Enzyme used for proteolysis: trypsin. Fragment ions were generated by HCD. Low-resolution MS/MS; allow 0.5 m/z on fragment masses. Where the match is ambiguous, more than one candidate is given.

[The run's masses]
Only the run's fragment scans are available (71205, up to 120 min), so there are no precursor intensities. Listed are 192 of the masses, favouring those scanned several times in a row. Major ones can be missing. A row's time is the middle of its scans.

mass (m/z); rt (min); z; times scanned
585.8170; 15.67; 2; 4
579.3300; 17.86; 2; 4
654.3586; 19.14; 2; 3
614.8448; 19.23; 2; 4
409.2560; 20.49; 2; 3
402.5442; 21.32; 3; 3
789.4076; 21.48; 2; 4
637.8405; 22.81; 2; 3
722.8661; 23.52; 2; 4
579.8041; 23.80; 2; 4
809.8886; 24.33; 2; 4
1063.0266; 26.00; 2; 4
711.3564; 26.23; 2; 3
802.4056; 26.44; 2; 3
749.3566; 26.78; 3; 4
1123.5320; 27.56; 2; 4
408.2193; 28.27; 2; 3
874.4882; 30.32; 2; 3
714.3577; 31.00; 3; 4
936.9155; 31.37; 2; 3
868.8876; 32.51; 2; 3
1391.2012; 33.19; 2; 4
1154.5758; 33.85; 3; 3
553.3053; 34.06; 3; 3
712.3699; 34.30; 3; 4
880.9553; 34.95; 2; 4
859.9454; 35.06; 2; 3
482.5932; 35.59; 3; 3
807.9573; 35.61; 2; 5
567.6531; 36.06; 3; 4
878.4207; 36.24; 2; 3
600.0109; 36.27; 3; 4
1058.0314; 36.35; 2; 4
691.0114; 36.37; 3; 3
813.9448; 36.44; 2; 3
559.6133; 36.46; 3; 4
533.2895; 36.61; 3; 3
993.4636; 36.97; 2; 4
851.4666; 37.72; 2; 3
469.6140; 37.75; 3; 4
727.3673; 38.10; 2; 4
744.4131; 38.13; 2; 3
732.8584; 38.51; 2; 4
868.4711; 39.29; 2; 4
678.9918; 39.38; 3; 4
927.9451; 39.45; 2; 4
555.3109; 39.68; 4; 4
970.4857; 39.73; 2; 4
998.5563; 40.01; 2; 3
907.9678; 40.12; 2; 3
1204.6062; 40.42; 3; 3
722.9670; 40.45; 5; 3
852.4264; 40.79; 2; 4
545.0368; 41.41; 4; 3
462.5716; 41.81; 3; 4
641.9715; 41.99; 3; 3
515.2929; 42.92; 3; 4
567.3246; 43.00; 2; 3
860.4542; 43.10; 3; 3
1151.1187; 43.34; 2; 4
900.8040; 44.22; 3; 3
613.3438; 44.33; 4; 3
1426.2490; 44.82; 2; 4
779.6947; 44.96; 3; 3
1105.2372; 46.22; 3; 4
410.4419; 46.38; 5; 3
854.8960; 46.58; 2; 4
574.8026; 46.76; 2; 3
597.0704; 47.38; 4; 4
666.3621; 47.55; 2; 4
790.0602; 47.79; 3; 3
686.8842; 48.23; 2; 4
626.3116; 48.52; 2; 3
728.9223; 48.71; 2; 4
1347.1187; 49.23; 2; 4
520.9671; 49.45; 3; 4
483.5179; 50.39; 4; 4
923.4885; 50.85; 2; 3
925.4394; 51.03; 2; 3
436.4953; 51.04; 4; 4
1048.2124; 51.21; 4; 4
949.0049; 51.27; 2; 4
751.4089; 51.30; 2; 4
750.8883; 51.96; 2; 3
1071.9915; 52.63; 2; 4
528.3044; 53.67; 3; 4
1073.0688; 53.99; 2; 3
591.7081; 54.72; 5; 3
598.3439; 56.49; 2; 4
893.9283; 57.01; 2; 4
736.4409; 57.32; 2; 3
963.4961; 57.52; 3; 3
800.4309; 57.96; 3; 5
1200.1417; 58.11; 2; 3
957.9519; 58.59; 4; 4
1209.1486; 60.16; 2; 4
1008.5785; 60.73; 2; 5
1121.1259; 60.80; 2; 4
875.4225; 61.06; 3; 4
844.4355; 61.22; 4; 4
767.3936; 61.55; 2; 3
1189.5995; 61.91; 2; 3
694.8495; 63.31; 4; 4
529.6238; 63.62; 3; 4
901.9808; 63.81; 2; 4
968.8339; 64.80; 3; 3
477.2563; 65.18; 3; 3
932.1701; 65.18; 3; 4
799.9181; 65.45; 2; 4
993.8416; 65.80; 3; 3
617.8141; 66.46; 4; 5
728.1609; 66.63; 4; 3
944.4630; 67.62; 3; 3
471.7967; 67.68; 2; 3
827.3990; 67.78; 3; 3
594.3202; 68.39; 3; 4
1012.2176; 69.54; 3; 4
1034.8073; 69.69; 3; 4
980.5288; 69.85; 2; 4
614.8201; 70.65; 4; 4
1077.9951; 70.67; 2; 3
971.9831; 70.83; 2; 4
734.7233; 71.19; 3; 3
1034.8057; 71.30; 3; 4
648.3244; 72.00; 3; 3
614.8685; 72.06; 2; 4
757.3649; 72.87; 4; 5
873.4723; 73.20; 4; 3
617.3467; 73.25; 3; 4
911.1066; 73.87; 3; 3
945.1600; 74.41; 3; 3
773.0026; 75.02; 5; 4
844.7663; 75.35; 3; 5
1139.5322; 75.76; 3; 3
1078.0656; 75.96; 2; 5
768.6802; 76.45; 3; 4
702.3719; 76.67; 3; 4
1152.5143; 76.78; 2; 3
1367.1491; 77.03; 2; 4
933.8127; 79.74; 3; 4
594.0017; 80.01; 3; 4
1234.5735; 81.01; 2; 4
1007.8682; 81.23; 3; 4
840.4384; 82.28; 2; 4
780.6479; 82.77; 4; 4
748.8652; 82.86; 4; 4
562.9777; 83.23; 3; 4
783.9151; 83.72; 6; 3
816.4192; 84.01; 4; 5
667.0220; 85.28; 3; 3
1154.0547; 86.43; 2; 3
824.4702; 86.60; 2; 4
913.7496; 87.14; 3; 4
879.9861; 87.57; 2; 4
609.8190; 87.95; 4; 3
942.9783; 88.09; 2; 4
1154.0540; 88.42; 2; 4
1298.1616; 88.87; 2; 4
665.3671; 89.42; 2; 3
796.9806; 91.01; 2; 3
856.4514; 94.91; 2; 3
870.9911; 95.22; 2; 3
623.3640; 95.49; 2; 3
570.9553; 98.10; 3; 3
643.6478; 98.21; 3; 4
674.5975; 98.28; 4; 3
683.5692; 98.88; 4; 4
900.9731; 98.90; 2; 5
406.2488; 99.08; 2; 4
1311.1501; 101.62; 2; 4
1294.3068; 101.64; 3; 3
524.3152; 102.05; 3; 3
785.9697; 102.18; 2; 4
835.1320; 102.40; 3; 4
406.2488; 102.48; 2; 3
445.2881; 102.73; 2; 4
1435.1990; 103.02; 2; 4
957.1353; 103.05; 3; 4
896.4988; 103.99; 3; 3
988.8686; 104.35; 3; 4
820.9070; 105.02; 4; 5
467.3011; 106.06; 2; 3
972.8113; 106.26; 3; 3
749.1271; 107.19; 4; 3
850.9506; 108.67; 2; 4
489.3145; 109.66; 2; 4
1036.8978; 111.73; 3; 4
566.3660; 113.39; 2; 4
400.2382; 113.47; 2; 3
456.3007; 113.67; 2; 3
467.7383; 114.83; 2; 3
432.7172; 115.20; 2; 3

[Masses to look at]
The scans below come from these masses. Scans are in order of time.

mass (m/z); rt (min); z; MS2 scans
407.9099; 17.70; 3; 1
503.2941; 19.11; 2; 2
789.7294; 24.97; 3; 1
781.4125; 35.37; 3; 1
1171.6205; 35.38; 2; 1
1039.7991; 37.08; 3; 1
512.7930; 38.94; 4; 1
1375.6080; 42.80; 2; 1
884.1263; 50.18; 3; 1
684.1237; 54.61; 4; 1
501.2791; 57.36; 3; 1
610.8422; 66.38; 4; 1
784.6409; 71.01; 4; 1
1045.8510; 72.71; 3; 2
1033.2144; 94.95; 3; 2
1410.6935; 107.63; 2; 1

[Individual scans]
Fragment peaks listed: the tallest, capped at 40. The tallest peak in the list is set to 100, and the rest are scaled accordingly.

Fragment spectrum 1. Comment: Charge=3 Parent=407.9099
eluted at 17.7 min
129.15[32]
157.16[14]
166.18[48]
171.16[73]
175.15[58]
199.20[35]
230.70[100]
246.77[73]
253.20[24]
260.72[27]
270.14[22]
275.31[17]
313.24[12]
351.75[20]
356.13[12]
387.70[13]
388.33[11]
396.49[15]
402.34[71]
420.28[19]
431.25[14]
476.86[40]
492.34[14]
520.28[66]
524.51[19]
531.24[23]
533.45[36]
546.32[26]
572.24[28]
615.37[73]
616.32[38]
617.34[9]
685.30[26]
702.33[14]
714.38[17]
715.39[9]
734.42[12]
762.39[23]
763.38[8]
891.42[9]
What each peak is: 175.15 y1+ | 166.18 y2++ | 230.70 y3++ | 702.33 y5+ | 351.75 y5++ | 420.28 y6++ | 476.86 y7++ | 270.14 b2+ | 520.28 b4+ | 260.72 b4++ | 762.39 b6+ | 891.42 b7+ | 524.51 b8++ | 313.24 y2-H2O+ | 572.24 y4-NH3+ | 685.30 y5-NH3+ | 253.20 b2-NH3+ | 763.38 b6+ M+1
Proposed sequence: IRIHIEERR
Reliability: 99%

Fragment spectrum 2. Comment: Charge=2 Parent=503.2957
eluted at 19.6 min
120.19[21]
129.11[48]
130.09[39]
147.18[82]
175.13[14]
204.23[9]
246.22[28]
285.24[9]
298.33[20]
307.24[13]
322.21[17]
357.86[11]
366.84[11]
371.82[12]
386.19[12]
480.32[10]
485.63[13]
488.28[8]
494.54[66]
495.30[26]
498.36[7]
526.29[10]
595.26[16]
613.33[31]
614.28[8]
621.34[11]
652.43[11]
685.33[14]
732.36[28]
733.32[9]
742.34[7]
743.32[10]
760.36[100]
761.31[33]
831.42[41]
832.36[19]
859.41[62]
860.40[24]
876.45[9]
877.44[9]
What each peak is: 147.18 y1+ | 246.22 y2+ | 480.32 y4+ | 285.24 b2+ | 526.29 b4+ | 613.33 b5+ | 307.24 b5++ | 760.36 b6+ | 859.41 b7+ | 129.11 y1-H2O+ | 595.26 b5-H2O+ | 742.34 b6-H2O+ | 743.32 b6-NH3+ | 498.36 a4+ | 494.54 parent-H2O++ | 120.19 Imm-F | 614.28 b5+ M+1 | 761.31 b6+ M+1 | 860.40 b7+ M+1
Proposed sequence: QRQISFVK
Reliability: 95%

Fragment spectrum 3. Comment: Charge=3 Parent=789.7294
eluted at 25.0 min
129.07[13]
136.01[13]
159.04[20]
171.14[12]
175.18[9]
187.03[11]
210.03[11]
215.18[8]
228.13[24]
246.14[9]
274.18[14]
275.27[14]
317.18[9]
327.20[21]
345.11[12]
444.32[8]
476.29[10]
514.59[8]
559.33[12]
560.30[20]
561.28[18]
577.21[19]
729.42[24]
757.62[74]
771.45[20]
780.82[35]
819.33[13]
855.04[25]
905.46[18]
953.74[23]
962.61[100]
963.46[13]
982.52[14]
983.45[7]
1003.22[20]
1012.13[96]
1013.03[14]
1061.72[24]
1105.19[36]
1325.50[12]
What each peak is: 819.33 y13++ | 855.04 y14++ | 905.46 y15++ | 962.61 y16++ | 1012.13 y17++ | 1061.72 y18++ | 1105.19 y19++ | 159.04 b2+ | 246.14 b3+ | 345.11 b4+ | 444.32 b5+ | 982.52 b18++ | 129.07 y1-H2O+ | 1003.22 y17-H2O++ | 228.13 b3-H2O+ | 327.20 b4-H2O+ | 317.18 a4+
Proposed sequence: ASSVVNTAFEQREVSQTEEKK
Reliability: 99%

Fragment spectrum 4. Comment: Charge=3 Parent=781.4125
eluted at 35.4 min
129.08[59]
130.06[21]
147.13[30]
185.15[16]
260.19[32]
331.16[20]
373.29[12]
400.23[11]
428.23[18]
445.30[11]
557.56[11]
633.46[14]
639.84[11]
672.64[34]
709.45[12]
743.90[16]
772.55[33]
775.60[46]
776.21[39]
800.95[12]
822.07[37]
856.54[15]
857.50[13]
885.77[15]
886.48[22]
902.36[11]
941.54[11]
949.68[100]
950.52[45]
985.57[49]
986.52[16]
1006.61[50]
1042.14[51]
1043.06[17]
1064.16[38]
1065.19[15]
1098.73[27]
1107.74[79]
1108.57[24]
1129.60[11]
What each peak is: 147.13 y1+ | 260.19 y2+ | 373.29 y3+ | 400.23 y7++ | 856.54 y8+ | 985.57 y9+ | 1129.60 y11+ | 672.64 y13++ | 800.95 y15++ | 949.68 y18++ | 633.46 y18+++ | 1006.61 y19++ | 1064.16 y20++ | 1107.74 y21++ | 331.16 b3+ | 445.30 b4+ | 743.90 b14++ | 772.55 b15++ | 822.07 b16++ | 885.77 b17++ | 1042.14 b20++ | 129.08 y1-H2O+ | 428.23 b4-NH3+ | 1098.73 b21++ or y21-H2O++ | 775.60 parent-H2O+++ | 986.52 y9+ M+1
Proposed sequence: KSDNPSITRDVSGEGVQQALLK
Reliability: 99%

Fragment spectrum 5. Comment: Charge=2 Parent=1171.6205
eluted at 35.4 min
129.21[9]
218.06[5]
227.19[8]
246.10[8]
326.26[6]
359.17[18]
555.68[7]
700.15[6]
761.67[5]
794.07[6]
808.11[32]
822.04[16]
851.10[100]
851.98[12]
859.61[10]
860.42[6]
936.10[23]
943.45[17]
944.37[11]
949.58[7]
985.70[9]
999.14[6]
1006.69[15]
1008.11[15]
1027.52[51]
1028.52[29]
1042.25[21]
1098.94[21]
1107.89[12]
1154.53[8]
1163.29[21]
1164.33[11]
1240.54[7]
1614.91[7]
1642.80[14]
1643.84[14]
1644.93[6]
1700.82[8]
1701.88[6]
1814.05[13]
Same neutral mass as scan 4, at another charge and at about the same time. Shared peaks include scan 4's b16++, y9+, y18++, y19++ and y21++.
What each peak is: 700.15 y6+ | 985.70 y9+ | 949.58 y18++ | 1006.69 y19++ | 1107.89 y21++ | 1642.80 b16+ | 822.04 b16++ | 129.21 y1-H2O+ | 1614.91 a16+ | 1042.25 b20++ or y10+ | 1643.84 b16+ M+1
Proposed sequence: KSDNPSITRDVSGEGVQQALLK
Reliability: 90%

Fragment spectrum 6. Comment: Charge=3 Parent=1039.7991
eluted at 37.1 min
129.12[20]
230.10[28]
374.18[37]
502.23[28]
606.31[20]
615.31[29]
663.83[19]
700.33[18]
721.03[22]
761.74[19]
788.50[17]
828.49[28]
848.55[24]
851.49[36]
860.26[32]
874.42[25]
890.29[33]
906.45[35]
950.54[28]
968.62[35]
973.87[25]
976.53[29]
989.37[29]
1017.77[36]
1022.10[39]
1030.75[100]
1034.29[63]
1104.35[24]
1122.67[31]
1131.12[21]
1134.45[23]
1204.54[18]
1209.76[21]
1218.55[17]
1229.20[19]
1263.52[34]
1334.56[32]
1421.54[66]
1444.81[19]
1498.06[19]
What each peak is: 374.18 y3+ | 502.23 y4+ | 615.31 y5+ | 874.42 y7+ | 989.37 y8+ | 1104.35 y9+ | 1218.55 y10+ | 1209.76 y21++ | 1444.81 y24++ | 230.10 b2+ | 700.33 b5+ | 606.31 b10++ | 663.83 b11++ | 828.49 b14++ | 950.54 b16++ | 1122.67 b19++ | 761.74 b13-H2O++
Proposed sequence: TQWKRPSPDDDLTDEDNDDMQLQAQR
Reliability: 90%

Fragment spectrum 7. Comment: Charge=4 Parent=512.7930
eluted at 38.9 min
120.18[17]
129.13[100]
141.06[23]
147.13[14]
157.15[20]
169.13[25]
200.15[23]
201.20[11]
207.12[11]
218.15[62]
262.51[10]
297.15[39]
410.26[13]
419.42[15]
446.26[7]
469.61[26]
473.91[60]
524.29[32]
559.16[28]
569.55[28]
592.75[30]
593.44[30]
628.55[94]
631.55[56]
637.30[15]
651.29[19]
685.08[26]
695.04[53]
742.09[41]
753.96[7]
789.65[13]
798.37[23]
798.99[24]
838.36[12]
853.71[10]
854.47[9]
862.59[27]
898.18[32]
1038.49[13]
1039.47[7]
What each peak is: 147.13 y1+ | 218.15 y2+ | 446.26 y4+ | 592.75 y10++ | 628.55 y11++ | 419.42 y11+++ | 685.08 y12++ | 742.09 y13++ | 798.37 y14++ | 862.59 y15++ | 898.18 y16++ | 631.55 y17+++ | 157.15 b2+ | 200.15 y2-H2O+ | 789.65 y14-H2O++ | 853.71 y15-H2O++ | 129.13 a2+ or y1-H2O+
Proposed sequence: GVPAQINIAEVRKPELDAK
Reliability: 99%

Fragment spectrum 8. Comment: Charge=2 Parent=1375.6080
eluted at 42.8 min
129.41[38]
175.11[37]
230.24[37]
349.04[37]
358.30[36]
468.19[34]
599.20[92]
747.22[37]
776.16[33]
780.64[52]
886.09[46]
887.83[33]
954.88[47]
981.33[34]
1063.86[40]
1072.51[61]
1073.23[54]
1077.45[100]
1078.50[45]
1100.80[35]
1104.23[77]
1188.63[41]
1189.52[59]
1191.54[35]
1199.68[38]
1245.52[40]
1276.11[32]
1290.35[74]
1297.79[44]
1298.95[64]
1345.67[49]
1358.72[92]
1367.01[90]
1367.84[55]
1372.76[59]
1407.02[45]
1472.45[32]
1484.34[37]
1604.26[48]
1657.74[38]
What each peak is: 175.11 y1+ | 1100.80 y9+ | 780.64 y13++ | 886.09 y15++ | 954.88 y16++ | 1199.68 y20++ | 468.19 b4+ | 1191.54 b10+ | 1188.63 b20++ | 1077.45 b9-NH3+ | 1367.01 parent-H2O++ | 1078.50 b9-NH3+ M+1
Proposed sequence: HQSDDYPHNPNTEDLSQFSYTVR
Reliability: 90%

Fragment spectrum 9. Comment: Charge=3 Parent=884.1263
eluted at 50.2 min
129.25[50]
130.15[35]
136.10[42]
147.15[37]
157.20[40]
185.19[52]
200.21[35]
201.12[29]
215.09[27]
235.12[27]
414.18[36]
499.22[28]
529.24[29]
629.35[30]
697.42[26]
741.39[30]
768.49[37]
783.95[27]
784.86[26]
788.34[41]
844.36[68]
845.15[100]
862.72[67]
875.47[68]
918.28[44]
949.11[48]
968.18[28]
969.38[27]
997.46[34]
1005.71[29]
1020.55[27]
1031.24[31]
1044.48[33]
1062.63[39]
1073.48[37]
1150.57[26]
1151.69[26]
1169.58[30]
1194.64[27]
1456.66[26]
What each peak is: 147.15 y1+ | 788.34 y7+ | 1456.66 y13+ | 529.24 y14+++ | 949.11 y17++ | 1005.71 y18++ | 1062.63 y19++ | 1169.58 y21++ | 185.19 b2+ | 414.18 b4+ | 1194.64 b11+ | 783.95 y14-H2O++ | 157.20 a2+ | 499.22 a5+
Proposed sequence: IAQTLLNLAKQPDAM(+15.99)THPDGMQIK
Reliability: 85%
Could also be: something unlisted [15%]

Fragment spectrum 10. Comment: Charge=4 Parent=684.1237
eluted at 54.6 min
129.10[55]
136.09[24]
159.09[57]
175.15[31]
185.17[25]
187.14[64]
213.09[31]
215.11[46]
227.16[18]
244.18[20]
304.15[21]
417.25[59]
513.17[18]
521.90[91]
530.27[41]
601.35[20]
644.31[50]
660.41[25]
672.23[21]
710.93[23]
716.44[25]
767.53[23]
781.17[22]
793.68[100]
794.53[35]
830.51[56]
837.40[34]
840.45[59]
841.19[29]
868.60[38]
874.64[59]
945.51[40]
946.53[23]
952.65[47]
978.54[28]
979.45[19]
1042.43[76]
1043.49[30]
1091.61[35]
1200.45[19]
What each peak is: 175.15 y1+ | 304.15 y2+ | 417.25 y3+ | 530.27 y4+ | 644.31 y5+ | 830.51 y6+ | 945.51 y7+ | 1042.43 y8+ | 521.90 y8++ | 1200.45 y10+ | 840.45 y23+++ | 215.11 b2+ | 978.54 b10+ | 1091.61 b11+ | 767.53 b15++ | 952.65 b19++ | 837.40 b17-H2O++ | 187.14 a2+ | 244.18 a3+ | 159.09 Imm-W | 946.53 y7+ M+1 | 979.45 b10+ M+1 | 1043.49 y8+ M+1
Proposed sequence: ITGTARPLPAIKAQDGTPDWNLIER
Reliability: 99%

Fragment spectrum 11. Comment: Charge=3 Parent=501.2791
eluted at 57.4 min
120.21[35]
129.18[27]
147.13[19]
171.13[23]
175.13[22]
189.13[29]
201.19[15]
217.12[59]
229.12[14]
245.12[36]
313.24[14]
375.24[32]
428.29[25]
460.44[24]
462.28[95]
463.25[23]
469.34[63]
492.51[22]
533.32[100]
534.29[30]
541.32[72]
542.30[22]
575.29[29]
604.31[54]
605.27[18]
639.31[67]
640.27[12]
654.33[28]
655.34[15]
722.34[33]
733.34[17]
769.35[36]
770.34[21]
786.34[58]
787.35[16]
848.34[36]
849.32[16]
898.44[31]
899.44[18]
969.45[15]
What each peak is: 175.13 y1+ | 375.24 y3+ | 462.28 y4+ | 533.32 y5+ | 604.31 y6+ | 733.34 y7+ | 848.34 y8+ | 313.24 b3+ | 428.29 b4+ | 541.32 b5+ | 654.33 b6+ | 769.35 b7+ | 898.44 b8+ | 969.45 b9+ | 463.25 y4+ M+1 | 534.29 y5+ M+1 | 542.30 b5+ M+1 | 605.27 y6+ M+1 | 655.34 b6+ M+1 | 770.34 b7+ M+1 | 849.32 y8+ M+1 | 899.44 b8+ M+1
Proposed sequence: KAIDLIDEAASSIR
Reliability: 99%

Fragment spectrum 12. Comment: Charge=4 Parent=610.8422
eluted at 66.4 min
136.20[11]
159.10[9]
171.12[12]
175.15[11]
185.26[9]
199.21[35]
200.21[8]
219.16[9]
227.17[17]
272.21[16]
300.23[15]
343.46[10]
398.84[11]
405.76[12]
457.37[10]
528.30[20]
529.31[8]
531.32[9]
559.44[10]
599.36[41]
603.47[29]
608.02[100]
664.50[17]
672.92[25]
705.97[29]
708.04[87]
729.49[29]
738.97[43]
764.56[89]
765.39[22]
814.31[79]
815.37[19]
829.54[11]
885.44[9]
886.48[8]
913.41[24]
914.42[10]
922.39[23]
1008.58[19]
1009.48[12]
What each peak is: 175.15 y1+ | 531.32 y4+ | 559.44 y9++ | 608.02 y10++ | 664.50 y11++ | 708.04 y12++ | 764.56 y13++ | 136.20 b2++ | 528.30 b5+ | 599.36 b6+ | 300.23 b6++ | 913.41 b9+ | 457.37 b9++ | 1008.58 b10-H2O+ | 885.44 a9+ | 814.31 b8+ or y14++ | 529.31 b5+ M+1 | 914.42 b9+ M+1 | 1009.48 b10-H2O+ M+1
Proposed sequence: RNSGLASQVISLPPFQVDLSRR
Reliability: 50%
Could also be: RNSGLASQVISIPPFQVDLSRR [50%]

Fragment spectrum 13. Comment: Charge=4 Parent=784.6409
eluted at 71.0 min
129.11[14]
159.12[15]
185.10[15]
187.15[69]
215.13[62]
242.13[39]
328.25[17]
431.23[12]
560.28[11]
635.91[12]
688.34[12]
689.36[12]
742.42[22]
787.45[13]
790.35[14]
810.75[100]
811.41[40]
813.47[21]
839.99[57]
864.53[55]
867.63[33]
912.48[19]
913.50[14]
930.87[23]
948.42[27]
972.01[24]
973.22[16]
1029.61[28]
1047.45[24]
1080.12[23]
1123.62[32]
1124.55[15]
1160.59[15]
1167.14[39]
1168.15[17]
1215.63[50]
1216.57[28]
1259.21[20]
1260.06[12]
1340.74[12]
What each peak is: 431.23 y4+ | 560.28 y5+ | 790.35 y7+ | 948.42 y9+ | 1047.45 y10+ | 1160.59 y11+ | 864.53 y15++ | 972.01 y17++ | 1029.61 y18++ | 1080.12 y19++ | 1123.62 y20++ | 1167.14 y21++ | 1215.63 y22++ | 810.75 y22+++ | 1259.21 y23++ | 839.99 y23+++ | 1340.74 y24++ | 215.13 b2+ | 328.25 b3+ | 688.34 b6-H2O+ | 187.15 a2+ | 159.12 Imm-W
Proposed sequence: TLLQYSPSSTN(+0.98)SQPWHFIVASTEEGKAR
Reliability: 90%
Could also be: TLLQYSPSSTNSQ(+0.98)PWHFIVASTEEGKAR [10%]

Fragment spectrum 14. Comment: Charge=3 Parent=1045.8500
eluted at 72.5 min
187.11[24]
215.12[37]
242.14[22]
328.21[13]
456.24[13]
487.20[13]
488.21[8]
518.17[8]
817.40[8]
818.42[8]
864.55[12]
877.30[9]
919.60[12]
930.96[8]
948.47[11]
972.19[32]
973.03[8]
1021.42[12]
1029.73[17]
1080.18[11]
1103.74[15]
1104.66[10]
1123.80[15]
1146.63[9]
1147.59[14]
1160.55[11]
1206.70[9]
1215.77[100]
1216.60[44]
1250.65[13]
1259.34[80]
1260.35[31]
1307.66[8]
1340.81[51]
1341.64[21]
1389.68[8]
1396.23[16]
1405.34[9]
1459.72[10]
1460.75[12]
The same neutral mass as scan 13, at another charge, but 2 min later. Shared peaks include that scan's y15++, y17++, y18++, y19++, y20++, y22++, y23++ and y24++.
What each peak is: 877.30 y8+ | 948.47 y9+ | 1160.55 y11+ | 1307.66 y12+ | 864.55 y15++ | 972.19 y17++ | 1029.73 y18++ | 1080.18 y19++ | 1123.80 y20++ | 1215.77 y22++ | 1259.34 y23++ | 1340.81 y24++ | 215.12 b2+ | 328.21 b3+ | 456.24 b4+ | 919.60 y16-H2O++ | 1206.70 y22-H2O++ | 930.96 y25-H2O+++ | 187.11 a2+
Proposed sequence: TLLQYSPSSTN(+0.98)SQPWHFIVASTEEGKAR
Reliability: 80%
Could also be: TLLQYSPSSTNSQ(+0.98)PWHFIVASTEEGKAR [15%]

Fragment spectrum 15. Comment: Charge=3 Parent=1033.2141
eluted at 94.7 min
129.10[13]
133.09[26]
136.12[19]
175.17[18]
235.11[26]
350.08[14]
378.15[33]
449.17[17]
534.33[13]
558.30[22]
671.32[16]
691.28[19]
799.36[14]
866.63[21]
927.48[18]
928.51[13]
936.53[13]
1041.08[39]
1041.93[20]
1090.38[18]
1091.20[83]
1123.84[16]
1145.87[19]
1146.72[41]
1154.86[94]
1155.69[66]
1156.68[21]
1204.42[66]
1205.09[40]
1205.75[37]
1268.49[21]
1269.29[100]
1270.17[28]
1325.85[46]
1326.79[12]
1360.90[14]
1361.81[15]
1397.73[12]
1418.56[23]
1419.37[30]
What each peak is: 175.17 y1+ | 558.30 y6+ | 671.32 y7+ | 799.36 y8+ | 1397.73 y13+ | 1090.38 y20++ | 1154.86 y21++ | 1204.42 y22++ | 1268.49 y23++ | 1360.90 y25++ | 1418.56 y26++ | 378.15 b3+ | 449.17 b4+ | 691.28 b6+ | 1145.87 y21-H2O++ | 1205.09 b21-H2O++ | 235.11 a2+ | 350.08 a3+ | 534.33 a5+ | 136.12 Imm-Y
Proposed sequence: VYDALEVQNGNERLVLEVQQ(+0.98)QLGGGIVR
Reliability: 45%
Could also be: VYDALEVQNGNERLVLEVQ(+0.98)QQLGGGIVR [45%]; VYDALEVQNGNERLVLEVQQQ(+0.98)LGGGIVR [5%]

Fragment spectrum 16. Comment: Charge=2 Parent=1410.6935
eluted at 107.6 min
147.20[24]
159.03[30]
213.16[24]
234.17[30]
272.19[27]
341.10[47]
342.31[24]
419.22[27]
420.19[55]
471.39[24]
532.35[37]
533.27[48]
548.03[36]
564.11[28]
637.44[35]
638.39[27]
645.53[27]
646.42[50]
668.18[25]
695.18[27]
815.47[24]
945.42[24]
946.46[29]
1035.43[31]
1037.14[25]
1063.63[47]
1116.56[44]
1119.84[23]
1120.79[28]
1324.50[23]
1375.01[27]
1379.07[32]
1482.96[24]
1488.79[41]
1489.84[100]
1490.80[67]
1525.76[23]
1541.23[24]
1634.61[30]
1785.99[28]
What each peak is: 147.20 y1+ | 234.17 y2+ | 420.19 y4+ | 533.27 y5+ | 646.42 y6+ | 946.46 y10+ | 1116.56 y12+ | 1489.84 y15+ | 1785.99 y18+ | 1063.63 y21++ | 695.18 b6+ | 1035.43 b9+ | 564.11 b5-H2O+ | 1490.80 y15+ M+1
Proposed sequence: FFGDDLPDQPAQPFEGLGSGVIIN(+0.98)ASK
Reliability: 85%
Could also be: something unlisted [15%]

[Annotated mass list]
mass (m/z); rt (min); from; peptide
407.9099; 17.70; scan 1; IRIHIEERR
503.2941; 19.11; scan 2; QRQISFVK
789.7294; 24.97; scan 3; ASSVVNTAFEQREVSQTEEKK
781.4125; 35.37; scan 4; KSDNPSITRDVSGEGVQQALLK
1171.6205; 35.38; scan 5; KSDNPSITRDVSGEGVQQALLK
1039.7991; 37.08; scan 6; TQWKRPSPDDDLTDEDNDDMQLQAQR
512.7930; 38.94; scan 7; GVPAQINIAEVRKPELDAK
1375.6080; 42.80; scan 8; HQSDDYPHNPNTEDLSQFSYTVR
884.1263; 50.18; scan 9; IAQTLLNLAKQPDAM(+15.99)THPDGMQIK
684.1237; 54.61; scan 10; ITGTARPLPAIKAQDGTPDWNLIER
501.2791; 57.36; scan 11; KAIDLIDEAASSIR
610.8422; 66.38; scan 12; RNSGLASQVISLPPFQVDLSRR (I or L uncertain)
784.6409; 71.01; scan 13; TLLQYSPSSTN(+0.98)SQPWHFIVASTEEGKAR (site uncertain)
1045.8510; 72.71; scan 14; TLLQYSPSSTN(+0.98)SQPWHFIVASTEEGKAR (site uncertain)
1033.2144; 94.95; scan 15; VYDALEVQNGNERLVLEVQQ(+0.98)QLGGGIVR (site uncertain)
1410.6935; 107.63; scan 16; FFGDDLPDQPAQPFEGLGSGVIIN(+0.98)ASK